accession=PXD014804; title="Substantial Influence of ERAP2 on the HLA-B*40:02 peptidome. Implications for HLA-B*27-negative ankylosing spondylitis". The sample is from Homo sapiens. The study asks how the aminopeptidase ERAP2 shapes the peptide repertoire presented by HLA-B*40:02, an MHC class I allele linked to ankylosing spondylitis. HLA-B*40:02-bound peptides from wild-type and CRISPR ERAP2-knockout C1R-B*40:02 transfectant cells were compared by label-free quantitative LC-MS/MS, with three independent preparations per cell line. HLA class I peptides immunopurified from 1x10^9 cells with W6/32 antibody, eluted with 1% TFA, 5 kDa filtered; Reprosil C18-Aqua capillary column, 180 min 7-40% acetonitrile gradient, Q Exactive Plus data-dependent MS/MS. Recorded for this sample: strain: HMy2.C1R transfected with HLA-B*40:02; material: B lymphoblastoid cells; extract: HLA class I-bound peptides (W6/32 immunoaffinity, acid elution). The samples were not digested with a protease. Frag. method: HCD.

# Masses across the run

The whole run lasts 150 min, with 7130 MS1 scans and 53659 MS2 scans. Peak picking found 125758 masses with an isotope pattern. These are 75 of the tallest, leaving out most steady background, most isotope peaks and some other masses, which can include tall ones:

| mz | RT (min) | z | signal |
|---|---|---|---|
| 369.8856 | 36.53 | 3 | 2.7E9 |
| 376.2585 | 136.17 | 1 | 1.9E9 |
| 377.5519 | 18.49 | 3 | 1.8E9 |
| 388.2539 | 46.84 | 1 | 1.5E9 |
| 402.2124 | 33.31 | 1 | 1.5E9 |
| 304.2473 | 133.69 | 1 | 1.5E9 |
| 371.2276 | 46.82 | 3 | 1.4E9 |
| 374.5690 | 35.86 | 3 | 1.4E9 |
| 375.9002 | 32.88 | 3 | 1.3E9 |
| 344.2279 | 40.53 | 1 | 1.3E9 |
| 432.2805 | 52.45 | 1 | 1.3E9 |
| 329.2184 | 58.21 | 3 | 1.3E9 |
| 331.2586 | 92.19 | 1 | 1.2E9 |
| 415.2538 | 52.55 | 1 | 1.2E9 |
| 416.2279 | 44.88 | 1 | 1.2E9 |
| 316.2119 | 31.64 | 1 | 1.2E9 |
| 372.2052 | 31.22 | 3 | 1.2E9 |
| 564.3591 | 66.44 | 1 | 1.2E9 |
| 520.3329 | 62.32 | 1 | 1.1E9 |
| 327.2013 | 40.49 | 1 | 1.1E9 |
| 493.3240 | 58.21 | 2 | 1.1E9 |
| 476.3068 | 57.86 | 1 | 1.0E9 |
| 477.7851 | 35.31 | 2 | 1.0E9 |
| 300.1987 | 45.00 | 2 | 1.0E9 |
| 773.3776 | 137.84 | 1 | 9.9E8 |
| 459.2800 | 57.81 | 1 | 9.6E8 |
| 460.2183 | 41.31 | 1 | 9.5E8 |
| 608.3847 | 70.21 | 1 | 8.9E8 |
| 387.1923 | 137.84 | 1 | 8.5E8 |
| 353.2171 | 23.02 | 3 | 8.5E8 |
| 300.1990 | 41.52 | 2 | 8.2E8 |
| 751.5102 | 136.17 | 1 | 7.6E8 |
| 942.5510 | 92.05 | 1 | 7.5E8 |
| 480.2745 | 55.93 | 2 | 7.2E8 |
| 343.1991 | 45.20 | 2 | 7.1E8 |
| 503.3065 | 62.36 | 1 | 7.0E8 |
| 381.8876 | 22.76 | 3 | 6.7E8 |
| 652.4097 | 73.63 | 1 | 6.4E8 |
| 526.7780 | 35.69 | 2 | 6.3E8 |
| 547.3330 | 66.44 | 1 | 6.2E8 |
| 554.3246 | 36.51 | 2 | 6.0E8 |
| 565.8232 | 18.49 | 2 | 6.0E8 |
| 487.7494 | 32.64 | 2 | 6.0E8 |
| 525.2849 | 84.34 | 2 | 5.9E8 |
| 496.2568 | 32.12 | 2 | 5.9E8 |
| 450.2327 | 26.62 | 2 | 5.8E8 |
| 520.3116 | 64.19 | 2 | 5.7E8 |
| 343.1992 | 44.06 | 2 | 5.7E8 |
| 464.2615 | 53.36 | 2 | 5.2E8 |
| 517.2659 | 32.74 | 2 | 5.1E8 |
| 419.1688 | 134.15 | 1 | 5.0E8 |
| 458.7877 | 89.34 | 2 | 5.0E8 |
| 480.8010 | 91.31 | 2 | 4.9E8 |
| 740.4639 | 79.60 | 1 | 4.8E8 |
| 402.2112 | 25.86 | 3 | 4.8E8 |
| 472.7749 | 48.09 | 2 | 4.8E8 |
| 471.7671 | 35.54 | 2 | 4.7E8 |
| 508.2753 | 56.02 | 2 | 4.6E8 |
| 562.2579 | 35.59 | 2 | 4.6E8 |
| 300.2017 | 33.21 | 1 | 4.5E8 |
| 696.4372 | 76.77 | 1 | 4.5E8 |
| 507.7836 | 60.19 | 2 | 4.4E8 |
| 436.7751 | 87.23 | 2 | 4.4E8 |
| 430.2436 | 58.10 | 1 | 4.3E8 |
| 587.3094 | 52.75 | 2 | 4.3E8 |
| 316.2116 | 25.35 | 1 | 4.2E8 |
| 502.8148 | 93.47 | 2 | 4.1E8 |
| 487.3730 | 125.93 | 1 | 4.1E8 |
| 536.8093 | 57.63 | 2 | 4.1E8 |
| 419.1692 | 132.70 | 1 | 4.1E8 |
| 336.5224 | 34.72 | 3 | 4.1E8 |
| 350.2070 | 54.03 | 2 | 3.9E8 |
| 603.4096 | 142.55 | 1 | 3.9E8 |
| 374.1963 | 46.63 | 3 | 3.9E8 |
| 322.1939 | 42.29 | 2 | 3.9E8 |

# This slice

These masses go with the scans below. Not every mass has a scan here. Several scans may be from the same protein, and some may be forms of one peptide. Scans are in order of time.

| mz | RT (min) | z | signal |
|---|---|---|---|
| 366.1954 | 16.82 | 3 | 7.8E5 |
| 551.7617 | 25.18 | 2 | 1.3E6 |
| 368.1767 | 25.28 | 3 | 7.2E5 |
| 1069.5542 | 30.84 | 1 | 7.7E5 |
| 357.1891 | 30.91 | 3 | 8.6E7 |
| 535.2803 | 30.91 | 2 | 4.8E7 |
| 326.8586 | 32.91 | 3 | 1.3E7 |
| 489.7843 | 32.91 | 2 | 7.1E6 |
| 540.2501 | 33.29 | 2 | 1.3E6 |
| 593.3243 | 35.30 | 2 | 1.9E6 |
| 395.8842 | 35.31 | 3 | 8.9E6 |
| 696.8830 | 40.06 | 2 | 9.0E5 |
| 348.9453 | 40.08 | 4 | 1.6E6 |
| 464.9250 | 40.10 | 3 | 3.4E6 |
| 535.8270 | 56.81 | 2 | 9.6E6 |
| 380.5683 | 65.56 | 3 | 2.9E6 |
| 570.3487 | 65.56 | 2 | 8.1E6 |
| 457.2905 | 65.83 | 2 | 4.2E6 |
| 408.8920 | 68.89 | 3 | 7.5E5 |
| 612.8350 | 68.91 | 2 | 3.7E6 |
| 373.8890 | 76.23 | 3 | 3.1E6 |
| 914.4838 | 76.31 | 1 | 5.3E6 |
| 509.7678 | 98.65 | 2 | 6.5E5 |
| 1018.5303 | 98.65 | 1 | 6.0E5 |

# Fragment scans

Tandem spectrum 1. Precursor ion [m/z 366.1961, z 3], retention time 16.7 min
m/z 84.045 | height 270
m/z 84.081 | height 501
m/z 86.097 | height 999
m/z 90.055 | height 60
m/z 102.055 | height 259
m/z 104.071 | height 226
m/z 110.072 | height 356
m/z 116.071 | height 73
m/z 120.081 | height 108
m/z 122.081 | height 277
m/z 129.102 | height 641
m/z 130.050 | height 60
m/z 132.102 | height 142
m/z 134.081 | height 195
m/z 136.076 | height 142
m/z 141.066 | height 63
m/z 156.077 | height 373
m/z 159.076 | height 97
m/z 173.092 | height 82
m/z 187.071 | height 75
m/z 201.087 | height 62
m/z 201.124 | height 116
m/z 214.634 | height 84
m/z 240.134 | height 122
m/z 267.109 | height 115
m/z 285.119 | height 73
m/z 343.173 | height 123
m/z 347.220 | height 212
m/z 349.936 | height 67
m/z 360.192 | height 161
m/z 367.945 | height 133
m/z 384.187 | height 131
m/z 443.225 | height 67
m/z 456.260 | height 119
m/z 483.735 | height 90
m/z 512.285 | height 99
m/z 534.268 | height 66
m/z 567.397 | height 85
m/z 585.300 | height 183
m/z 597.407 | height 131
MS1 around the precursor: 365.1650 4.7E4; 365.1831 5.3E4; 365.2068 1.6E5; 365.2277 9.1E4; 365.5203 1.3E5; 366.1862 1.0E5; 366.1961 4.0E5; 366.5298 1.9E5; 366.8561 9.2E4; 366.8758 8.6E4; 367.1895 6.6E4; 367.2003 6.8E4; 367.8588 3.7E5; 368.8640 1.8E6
Assigned peaks: y_1 +H (156.077) | y_2 +E (285.119) | y_3 +V (384.187) | y_4 +K (512.285) | b_2 +GE (187.071) | b_3 +R (343.173) | b_4 +I (456.260) | b_5 +E (585.300) | y_2-H2O (267.109) | a_2 (159.076) | p-H2O^3 (360.192) | immonium E-H2O (84.045) | immonium K-NH3 (84.081) | immonium L/I (86.097) | immonium E (102.055) | immonium H (110.072)
Proposed sequence: GERIEKVEH
Reliability: secure

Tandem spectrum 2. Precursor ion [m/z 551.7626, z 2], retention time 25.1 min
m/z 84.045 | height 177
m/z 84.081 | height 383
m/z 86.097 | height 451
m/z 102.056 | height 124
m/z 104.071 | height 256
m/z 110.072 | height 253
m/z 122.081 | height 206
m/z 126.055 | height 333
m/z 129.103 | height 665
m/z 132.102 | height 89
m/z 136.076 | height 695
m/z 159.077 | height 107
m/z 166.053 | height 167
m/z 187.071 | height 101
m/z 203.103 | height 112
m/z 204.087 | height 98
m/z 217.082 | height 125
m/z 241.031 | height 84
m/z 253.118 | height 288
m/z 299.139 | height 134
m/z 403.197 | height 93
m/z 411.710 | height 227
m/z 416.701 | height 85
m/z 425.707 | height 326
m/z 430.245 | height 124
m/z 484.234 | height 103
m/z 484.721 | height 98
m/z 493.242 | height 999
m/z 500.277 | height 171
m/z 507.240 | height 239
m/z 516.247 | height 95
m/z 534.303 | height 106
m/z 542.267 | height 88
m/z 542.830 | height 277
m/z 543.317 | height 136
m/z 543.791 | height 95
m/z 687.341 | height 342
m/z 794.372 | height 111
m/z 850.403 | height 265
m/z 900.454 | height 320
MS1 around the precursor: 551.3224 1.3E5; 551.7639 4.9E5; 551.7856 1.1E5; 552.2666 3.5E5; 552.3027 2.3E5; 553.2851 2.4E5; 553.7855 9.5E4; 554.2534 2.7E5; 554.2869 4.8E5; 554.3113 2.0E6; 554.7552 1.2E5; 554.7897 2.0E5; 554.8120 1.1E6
Assigned peaks: y_2 +YA (253.118) | b_6 (687.341) | b_7 +Y (850.403) | b_7^2 (425.707) | b_8^2 +Y (507.240) | b_7-H2O^2 (416.701) | immonium E-H2O (84.045) | immonium K-NH3 (84.081) | immonium E (102.056) | immonium Y (136.076)
Proposed sequence: REGKTDYYA
Reliability: probable

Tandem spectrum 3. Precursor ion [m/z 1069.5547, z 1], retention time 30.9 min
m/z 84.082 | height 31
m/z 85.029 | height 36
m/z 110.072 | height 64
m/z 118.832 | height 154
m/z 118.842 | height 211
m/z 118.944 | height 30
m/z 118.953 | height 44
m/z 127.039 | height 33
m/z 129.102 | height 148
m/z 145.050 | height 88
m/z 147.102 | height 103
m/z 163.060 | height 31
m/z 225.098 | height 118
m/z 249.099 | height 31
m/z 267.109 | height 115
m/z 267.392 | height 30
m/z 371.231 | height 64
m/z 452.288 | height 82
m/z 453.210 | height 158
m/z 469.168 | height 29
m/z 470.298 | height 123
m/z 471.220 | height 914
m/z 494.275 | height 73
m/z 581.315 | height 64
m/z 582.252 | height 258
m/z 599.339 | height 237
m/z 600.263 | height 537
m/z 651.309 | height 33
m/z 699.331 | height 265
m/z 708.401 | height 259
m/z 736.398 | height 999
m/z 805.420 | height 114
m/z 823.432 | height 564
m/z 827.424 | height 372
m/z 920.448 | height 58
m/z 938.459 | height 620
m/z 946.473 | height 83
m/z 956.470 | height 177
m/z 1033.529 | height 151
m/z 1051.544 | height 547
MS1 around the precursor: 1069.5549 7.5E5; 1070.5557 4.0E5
Assigned peaks: y_4 (471.220) | y_5 +E (600.263) | y_6 +V (699.331) | y_7 +K (827.424) | y_8 +E (956.470) | b_3 +IEK (371.231) | b_4 +V (470.298) | b_5 +E (599.339) | b_6 +H (736.398) | b_7 +S (823.432) | b_8 +D (938.459) | y_4-H2O (453.210) | y_5-H2O (582.252) | b_4-H2O (452.288) | b_7-H2O (805.420) | b_8-H2O (920.448) | a_6 (708.401) | p-H2O (1051.544) | internal HS (225.098) | internal EH-H2O (249.099) | internal EH (267.109) | internal EHSD (469.168) | internal KVEH (494.275) | immonium K-NH3 (84.082) | immonium H (110.072)
Proposed sequence: IEKVEHSDL
Reliability: secure

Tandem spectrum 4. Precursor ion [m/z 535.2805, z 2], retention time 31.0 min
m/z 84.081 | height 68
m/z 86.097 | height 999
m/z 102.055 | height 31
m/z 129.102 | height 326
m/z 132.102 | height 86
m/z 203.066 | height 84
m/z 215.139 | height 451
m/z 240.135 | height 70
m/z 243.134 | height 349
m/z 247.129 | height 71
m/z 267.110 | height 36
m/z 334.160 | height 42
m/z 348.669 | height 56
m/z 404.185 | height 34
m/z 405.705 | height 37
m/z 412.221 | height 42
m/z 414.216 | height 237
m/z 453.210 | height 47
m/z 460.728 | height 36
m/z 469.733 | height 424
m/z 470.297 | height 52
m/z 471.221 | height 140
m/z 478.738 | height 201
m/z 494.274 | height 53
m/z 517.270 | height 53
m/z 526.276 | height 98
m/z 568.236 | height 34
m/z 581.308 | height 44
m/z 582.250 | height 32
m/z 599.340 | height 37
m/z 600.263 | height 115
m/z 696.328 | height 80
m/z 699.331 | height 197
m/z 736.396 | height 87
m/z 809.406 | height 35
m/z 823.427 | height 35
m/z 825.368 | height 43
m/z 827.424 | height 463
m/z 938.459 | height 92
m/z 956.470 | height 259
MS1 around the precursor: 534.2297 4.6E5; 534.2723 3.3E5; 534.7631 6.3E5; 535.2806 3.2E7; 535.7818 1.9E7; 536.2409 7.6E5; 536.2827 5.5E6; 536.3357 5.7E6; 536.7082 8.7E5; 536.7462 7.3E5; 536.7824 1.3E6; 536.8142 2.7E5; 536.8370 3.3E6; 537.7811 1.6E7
Same neutral mass as scan 3, in a different charge state and at about the same time. Shared peaks include scan 3's b_6, b_7, b_8, y_4, y_5, y_6, y_7 and y_8.
Assigned peaks: y_1 +L (132.102) | y_2 +D (247.129) | y_3 +S (334.160) | y_4 +H (471.221) | y_5 +E (600.263) | y_6 +V (699.331) | y_7 +K (827.424) | y_7^2 (414.216) | y_8 +E (956.470) | y_8^2 (478.738) | b_2 +IE (243.134) | b_4 +KV (470.297) | b_5 +E (599.340) | b_6 +H (736.396) | b_7 +S (823.427) | b_7^2 (412.221) | b_8 +D (938.459) | b_8^2 (469.733) | y_4-H2O (453.210) | y_5-H2O (582.250) | y_7-NH3^2 (405.705) | b_8-H2O^2 (460.728) | a_2 (215.139) | p-H2O^2 (526.276) | internal SD (203.066) | internal EH (267.110) | internal KVEH (494.274) | immonium K-NH3 (84.081) | immonium L/I (86.097) | immonium E (102.055)
Proposed sequence: IEKVEHSDL
Reliability: secure

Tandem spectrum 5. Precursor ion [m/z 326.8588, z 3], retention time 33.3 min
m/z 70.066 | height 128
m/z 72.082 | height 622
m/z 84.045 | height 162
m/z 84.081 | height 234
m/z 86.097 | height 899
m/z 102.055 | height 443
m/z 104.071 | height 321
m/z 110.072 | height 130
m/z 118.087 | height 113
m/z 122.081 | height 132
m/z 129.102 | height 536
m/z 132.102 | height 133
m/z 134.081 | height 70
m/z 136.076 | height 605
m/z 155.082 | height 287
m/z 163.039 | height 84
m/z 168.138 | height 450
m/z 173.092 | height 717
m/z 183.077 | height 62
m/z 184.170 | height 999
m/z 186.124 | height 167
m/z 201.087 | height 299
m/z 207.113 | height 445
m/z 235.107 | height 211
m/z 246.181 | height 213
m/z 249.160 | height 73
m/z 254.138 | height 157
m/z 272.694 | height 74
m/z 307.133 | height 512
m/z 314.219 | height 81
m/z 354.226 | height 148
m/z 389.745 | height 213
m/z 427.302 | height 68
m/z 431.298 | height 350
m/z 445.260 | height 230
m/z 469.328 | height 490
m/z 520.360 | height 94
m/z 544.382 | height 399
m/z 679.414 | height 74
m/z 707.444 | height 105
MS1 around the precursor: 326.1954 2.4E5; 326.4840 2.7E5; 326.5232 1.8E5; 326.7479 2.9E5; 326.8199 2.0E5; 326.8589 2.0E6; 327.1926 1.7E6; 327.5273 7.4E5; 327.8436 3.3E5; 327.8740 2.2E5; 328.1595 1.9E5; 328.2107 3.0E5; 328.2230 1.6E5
Assigned peaks: y_1 +V (118.087) | y_2 +K (246.181) | y_4 +GK (431.298) | y_5 +L (544.382) | y_5^2 (272.694) | y_6 +Y (707.444) | y_6^2 (354.226) | y_7^2 +A (389.745) | b_2 +AE (201.087) | y_8-H2O^2 (445.260) | b_2-H2O (183.077) | a_2 (173.092) | internal GK (186.124) | internal AY-CO (207.113) | internal AY (235.107) | internal GKK (314.219) | internal LGKK (427.302) | immonium V (72.082) | immonium E-H2O (84.045) | immonium K-NH3 (84.081) | immonium L/I (86.097) | immonium E (102.055) | immonium Y (136.076)
Proposed sequence: AEAYLGKKV
Reliability: secure

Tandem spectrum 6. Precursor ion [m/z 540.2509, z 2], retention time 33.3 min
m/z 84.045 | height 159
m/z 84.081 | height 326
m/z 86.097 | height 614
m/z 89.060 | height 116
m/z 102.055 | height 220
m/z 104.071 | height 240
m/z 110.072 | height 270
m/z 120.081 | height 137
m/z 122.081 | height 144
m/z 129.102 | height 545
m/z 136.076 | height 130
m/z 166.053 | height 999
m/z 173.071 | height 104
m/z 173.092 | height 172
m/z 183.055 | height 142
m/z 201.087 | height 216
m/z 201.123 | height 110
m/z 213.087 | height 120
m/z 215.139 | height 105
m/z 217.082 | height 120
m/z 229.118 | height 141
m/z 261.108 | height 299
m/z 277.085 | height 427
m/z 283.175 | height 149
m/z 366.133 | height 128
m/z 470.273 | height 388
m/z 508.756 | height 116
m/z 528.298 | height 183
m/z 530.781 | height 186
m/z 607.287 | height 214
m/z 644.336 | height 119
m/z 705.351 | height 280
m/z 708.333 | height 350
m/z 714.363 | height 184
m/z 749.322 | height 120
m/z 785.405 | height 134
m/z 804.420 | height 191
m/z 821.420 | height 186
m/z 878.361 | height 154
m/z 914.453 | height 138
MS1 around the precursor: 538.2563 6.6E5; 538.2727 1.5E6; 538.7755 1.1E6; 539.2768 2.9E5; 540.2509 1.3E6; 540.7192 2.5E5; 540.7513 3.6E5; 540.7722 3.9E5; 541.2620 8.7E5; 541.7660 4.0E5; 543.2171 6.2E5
Assigned peaks: y_1 +M(ox) (166.053) | y_3 +AE (366.133) | b_6 (714.363) | b_7 +A (785.405) | b_8 +E (914.453) | y_2-H2O (277.085) | immonium E-H2O (84.045) | immonium K-NH3 (84.081) | immonium L/I (86.097) | immonium E (102.055)
Proposed sequence: KEDEIVAEM(ox)
Reliability: probable

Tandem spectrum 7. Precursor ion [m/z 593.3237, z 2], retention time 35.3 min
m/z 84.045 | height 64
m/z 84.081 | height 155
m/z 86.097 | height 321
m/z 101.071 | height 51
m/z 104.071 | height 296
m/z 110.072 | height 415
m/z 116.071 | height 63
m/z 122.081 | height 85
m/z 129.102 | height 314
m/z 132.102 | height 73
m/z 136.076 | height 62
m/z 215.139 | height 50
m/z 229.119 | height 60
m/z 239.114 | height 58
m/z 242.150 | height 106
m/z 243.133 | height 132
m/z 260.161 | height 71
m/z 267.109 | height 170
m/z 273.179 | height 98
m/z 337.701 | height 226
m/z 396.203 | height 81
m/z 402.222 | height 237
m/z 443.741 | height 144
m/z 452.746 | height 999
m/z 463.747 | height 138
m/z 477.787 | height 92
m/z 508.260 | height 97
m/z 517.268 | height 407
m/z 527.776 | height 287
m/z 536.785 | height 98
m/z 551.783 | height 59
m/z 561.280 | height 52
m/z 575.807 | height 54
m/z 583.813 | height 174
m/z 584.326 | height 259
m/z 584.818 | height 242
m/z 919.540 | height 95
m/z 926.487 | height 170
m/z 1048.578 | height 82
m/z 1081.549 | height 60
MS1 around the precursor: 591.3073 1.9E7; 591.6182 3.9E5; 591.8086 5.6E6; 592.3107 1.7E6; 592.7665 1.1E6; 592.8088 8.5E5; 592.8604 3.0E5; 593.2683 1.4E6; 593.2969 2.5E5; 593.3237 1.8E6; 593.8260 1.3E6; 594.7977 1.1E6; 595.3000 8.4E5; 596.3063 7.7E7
Assigned peaks: y_1 +L (132.102) | y_2 +Q (260.161) | y_7 (919.540) | y_8 +E (1048.578) | b_2 +HE (267.109) | b_7 (926.487) | b_7^2 (463.747) | b_8^2 +Q (527.776) | y_2-H2O (242.150) | y_2-NH3 (243.133) | y_6-NH3^2 (402.222) | a_2 (239.114) | internal EV (229.119) | immonium E-H2O (84.045) | immonium K-NH3 (84.081) | immonium L/I (86.097) | immonium Q (101.071) | immonium H (110.072)
Proposed sequence: HEVREFKQL
Reliability: secure

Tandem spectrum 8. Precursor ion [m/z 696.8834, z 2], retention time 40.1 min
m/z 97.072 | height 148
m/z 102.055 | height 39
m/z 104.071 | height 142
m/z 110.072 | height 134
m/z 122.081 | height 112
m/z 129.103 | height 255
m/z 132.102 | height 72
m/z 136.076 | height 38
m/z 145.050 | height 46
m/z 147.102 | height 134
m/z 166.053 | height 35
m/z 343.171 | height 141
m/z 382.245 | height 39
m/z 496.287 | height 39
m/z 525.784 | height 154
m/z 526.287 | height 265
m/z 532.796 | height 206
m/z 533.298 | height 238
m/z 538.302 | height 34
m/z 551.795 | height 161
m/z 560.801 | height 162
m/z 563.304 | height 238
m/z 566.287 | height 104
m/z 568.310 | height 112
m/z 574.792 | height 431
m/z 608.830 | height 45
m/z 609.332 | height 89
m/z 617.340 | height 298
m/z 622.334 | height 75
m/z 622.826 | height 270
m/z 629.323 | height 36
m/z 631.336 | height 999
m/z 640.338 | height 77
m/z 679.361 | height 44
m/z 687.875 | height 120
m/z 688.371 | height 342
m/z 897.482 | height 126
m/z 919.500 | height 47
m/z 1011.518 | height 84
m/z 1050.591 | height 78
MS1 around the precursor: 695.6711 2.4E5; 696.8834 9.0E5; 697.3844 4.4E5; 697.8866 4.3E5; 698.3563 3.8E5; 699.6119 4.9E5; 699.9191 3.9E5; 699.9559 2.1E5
Assigned peaks: y_1 +L (132.102) | y_3 +HL (382.245) | y_4 +N (496.287) | y_9 (1050.591) | b_3 +GER (343.171) | b_8 (897.482) | b_9 +N (1011.518) | b_10^2 +H (574.792) | b_11^2 +L (631.336) | b_11-H2O^2 (622.334) | b_11-NH3^2 (622.826) | p-H2O^2 (687.875) | p-NH3^2 (688.371) | immonium E (102.055) | immonium H (110.072)
Proposed sequence: GERPLTKDNHLL
Reliability: probable

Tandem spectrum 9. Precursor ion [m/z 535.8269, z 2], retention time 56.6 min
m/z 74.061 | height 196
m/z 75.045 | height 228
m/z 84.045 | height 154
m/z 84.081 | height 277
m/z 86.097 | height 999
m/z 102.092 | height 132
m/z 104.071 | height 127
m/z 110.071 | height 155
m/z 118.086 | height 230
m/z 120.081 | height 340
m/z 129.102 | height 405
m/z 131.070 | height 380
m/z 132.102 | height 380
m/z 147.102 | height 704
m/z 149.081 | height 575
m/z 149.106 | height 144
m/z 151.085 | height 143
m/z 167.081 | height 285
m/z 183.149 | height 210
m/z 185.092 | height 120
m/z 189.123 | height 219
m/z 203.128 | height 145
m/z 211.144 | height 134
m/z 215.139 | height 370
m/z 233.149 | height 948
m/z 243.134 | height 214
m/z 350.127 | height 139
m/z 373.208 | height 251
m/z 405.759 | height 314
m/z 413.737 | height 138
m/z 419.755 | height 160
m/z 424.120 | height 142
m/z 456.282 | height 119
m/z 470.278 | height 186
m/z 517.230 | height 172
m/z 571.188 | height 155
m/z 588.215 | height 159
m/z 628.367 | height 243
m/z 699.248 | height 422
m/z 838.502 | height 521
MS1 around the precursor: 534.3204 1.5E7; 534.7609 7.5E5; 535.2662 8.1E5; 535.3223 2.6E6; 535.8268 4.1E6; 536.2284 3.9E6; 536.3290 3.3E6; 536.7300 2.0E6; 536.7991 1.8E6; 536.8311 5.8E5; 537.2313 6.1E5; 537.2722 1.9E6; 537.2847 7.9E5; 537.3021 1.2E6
Assigned peaks: y_1 +I (132.102) | y_2 +T (233.149) | b_5 (628.367) | b_7 +PL (838.502) | b_7^2 (419.755) | b_8^2 +T (470.278) | y_2-H2O (215.139) | immonium T (74.061) | immonium E-H2O (84.045) | immonium K-NH3 (84.081) | immonium L/I (86.097)
Proposed sequence: KIKEEPLTI
Reliability: uncertain
Alternatives: KEKLEPITL - outside chance
Another sequence also explains some of the peaks.

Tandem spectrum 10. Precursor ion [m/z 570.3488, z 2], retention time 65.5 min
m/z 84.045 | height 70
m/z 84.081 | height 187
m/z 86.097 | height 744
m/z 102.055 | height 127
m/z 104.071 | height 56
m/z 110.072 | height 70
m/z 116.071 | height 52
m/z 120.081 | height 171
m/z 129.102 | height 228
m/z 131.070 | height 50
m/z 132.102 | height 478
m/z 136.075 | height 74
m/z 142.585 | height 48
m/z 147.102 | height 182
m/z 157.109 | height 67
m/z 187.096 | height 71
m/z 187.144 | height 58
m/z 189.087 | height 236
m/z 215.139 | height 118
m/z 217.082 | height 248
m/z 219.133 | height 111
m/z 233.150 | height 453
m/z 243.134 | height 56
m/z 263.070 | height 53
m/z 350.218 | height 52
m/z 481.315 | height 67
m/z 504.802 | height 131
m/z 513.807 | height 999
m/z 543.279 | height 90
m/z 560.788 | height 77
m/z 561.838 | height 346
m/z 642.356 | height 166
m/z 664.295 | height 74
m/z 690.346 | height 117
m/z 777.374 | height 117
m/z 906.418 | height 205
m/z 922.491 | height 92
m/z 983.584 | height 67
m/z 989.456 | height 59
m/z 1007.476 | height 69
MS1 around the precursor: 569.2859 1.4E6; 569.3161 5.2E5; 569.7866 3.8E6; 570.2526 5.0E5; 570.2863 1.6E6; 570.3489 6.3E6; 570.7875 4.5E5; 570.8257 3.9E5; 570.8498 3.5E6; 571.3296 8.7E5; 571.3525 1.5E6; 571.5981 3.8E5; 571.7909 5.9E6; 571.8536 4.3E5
Assigned peaks: y_1 +L (132.102) | y_9 (983.584) | b_5 (543.279) | b_6 +V (642.356) | b_9^2 +PLR (504.802) | y_4-NH3 (481.315) | p-NH3^2 (561.838) | immonium E-H2O (84.045) | immonium L/I (86.097) | immonium E (102.055)
Proposed sequence: RELGSVPLRL
Reliability: probable

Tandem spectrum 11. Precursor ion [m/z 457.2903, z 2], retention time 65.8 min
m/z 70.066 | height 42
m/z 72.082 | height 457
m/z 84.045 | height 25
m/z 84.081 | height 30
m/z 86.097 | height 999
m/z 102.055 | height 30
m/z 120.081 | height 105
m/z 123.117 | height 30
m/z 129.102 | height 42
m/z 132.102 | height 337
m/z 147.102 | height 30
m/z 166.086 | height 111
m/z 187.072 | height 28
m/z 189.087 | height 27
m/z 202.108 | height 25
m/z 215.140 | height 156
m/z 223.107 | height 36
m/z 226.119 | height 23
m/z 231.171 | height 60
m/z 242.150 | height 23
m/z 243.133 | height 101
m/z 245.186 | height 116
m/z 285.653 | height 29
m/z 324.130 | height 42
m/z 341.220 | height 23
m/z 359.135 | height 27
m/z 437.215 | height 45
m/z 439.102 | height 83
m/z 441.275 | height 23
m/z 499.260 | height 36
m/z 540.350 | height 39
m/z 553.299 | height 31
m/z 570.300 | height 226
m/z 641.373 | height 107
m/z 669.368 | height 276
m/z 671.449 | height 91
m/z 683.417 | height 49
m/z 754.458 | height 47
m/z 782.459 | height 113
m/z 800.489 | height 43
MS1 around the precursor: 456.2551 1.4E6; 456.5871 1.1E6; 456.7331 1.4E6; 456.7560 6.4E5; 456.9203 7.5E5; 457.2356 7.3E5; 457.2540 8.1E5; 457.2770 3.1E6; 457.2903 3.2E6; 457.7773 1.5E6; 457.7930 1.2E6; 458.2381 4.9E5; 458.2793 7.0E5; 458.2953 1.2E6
Assigned peaks: y_1 +L (132.102) | y_2 +V (231.171) | y_6 (671.449) | y_7 +E (800.489) | b_2 +LE (243.133) | b_6 (683.417) | y_3-H2O (341.220) | a_2 (215.140) | internal LQ (242.150) | immonium V (72.082) | immonium E-H2O (84.045) | immonium K-NH3 (84.081) | immonium L/I (86.097) | immonium E (102.055)
Proposed sequence: LEAKLQVL
Reliability: probable
Alternatives: LEKQLAVL - outside chance
Another sequence also explains some of the peaks.

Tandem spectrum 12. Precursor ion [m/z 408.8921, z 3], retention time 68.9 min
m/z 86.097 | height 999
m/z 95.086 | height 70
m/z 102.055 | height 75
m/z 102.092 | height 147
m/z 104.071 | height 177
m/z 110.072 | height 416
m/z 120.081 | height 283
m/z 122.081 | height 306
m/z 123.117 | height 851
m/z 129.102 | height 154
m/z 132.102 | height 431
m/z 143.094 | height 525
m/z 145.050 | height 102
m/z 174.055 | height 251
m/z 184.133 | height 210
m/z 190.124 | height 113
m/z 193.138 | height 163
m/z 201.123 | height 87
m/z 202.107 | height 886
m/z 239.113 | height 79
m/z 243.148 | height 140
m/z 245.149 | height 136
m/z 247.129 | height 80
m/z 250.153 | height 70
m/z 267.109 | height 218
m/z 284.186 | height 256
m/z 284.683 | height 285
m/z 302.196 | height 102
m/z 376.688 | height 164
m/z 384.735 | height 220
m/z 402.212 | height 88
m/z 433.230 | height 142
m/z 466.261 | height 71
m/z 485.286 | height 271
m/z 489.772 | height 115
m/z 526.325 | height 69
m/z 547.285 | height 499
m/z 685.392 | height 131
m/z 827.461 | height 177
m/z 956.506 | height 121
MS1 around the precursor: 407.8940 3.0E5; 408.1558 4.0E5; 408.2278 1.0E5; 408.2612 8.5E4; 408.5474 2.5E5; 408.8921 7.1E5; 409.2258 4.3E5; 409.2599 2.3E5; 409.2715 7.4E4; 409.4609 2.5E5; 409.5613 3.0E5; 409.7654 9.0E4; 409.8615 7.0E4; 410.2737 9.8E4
Assigned peaks: y_1 +L (132.102) | y_2 +D (247.129) | b_2 +HE (267.109) | b_6^2 (376.688) | b_7^2 +I (433.230) | b_8^2 +L (489.772) | b_9^2 +D (547.285) | y_7-H2O (827.461) | a_2 (239.113) | immonium L/I (86.097) | immonium E (102.055) | immonium H (110.072)
Proposed sequence: HEIESRILDL
Reliability: secure

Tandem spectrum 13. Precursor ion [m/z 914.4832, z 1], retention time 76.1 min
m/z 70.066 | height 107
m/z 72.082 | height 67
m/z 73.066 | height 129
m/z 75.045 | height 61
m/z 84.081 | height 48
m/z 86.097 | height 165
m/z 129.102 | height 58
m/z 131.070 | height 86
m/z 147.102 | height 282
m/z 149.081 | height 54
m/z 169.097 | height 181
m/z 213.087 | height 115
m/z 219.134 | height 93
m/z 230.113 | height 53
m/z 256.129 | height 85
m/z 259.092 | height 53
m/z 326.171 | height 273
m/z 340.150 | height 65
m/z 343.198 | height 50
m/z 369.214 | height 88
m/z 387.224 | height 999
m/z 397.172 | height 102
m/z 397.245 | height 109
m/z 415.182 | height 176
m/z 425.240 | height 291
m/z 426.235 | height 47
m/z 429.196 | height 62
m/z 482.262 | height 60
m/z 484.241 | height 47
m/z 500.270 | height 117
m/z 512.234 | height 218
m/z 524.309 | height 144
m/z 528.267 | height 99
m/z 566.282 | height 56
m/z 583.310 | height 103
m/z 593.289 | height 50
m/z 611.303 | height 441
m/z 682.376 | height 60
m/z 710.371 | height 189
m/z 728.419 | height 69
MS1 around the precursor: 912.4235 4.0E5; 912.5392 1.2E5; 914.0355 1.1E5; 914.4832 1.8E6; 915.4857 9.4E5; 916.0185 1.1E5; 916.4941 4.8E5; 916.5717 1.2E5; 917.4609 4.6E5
Assigned peaks: y_7 (728.419) | b_5 (512.234) | b_6 +V (611.303) | b_7 +V (710.371) | b_6-H2O (593.289) | a_3 (256.129) | a_5 (484.241) | a_6 (583.310) | a_7 (682.376) | internal PDL (326.171) | internal PDLV (425.240) | internal PDLVV (524.309) | immonium P (70.066) | immonium V (72.082) | immonium L/I (86.097)
Proposed sequence: GEPDLVVSV
Reliability: probable

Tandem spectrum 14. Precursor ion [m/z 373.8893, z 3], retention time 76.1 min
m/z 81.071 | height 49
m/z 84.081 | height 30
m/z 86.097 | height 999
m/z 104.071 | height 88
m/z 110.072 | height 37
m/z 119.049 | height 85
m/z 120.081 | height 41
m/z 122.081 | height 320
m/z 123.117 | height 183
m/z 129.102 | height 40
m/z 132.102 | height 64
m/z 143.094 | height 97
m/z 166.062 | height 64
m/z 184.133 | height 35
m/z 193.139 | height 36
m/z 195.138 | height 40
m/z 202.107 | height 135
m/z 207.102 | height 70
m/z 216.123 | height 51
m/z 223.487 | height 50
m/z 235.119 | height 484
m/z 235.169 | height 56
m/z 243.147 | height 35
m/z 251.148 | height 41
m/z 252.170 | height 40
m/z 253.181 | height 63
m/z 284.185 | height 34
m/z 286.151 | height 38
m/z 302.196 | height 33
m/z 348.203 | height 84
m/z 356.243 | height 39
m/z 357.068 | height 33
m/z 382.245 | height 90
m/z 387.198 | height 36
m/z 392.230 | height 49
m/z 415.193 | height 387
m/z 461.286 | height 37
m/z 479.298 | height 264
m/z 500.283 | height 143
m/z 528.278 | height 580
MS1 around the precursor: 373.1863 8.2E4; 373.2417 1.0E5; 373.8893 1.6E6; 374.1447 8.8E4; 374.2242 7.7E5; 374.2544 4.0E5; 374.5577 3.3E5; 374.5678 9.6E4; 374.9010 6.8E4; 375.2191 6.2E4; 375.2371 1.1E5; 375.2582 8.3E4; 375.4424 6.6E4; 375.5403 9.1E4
Assigned peaks: y_1 +L (132.102) | y_3 +HL (382.245) | y_4 +P (479.298) | b_2 +RE (286.151) | b_3 +E (415.193) | b_4 +L (528.278) | y_4-H2O (461.286) | a_3 (387.198) | a_4 (500.283) | internal PH (235.119) | internal HL (251.148) | internal LPH (348.203) | immonium L/I (86.097) | immonium H (110.072)
Proposed sequence: REELLPHLL
Reliability: probable

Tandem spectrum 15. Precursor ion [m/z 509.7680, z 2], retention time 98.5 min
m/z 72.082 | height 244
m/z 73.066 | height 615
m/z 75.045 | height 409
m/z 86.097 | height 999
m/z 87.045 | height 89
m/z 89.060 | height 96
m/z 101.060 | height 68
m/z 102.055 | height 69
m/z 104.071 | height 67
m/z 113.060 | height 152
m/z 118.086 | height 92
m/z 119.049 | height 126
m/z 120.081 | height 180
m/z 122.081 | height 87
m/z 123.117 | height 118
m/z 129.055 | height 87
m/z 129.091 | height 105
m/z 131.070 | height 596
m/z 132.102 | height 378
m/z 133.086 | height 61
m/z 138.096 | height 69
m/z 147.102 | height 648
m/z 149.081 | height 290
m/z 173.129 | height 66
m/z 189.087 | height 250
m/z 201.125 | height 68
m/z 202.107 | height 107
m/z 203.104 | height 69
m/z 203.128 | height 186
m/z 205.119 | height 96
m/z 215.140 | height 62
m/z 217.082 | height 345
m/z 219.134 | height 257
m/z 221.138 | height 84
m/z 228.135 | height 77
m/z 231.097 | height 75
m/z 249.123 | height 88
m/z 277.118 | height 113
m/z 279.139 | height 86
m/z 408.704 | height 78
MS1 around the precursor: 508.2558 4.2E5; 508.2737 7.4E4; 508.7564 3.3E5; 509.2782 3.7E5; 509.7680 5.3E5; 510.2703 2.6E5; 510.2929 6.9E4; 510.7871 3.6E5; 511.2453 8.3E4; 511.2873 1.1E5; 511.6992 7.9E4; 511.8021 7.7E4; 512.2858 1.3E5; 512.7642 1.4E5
Assigned peaks: y_1 +L (132.102) | y_2 +M(ox) (279.139) | b_2 +FE (277.118) | y_2-CH4SO (215.140) | a_2 (249.123) | immonium V (72.082) | immonium L/I (86.097) | immonium E (102.055) | immonium F (120.081)
Proposed sequence: FELGPPVM(ox)L
Reliability: probable

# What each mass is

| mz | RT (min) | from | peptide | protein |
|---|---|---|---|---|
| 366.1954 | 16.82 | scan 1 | GERIEKVEH | B2M |
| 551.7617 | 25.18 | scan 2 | REGKTDYYA | RPL5 |
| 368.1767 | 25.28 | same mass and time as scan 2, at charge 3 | REGKTDYYA | RPL5 |
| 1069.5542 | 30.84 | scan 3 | IEKVEHSDL | B2M |
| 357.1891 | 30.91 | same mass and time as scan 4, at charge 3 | IEKVEHSDL | B2M |
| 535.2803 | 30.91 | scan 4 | IEKVEHSDL | B2M |
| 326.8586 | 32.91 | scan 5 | AEAYLGKKV | HSPA5 |
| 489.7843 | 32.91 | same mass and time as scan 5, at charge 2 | AEAYLGKKV | HSPA5 |
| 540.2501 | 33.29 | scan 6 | KEDEIVAEM(ox) | BBS2 |
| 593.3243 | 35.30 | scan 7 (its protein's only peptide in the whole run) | HEVREFKQL | RIT1 (rests on one peptide) |
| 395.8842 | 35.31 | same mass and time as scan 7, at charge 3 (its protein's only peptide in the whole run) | HEVREFKQL | RIT1 (rests on one peptide) |
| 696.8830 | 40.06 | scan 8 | GERPLTKDNHLL | HSPA5 |
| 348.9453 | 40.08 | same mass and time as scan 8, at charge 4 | GERPLTKDNHLL | HSPA5 |
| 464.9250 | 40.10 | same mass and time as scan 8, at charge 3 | GERPLTKDNHLL | HSPA5 |
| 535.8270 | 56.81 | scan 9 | KIKEEPLTI (only a guess) | - |
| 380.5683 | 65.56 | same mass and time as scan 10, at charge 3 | RELGSVPLRL | MTHFSD |
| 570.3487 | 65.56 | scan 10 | RELGSVPLRL | MTHFSD |
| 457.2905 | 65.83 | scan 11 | LEAKLQVL | CYTIP |
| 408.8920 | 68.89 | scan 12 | HEIESRILDL | STAT2 |
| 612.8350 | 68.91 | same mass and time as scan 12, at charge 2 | HEIESRILDL | STAT2 |
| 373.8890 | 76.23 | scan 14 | REELLPHLL | TNPO2 |
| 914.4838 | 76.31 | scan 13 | GEPDLVVSV | RMI1 |
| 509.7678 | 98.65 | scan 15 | FELGPPVM(ox)L | IFRD1 |
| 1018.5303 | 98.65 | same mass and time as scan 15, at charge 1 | FELGPPVM(ox)L | IFRD1 |

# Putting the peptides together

- Scans 1, 3 and 4: 2 peptides of Beta-2-microglobulin (B2M, P61769). These scans cover residues 63-74 of its 119 residues.
- Scans 5 and 8: 2 peptides of Endoplasmic reticulum chaperone BiP (HSPA5, P11021). These scans cover residues 157-165 and 468-479 of its 654 residues.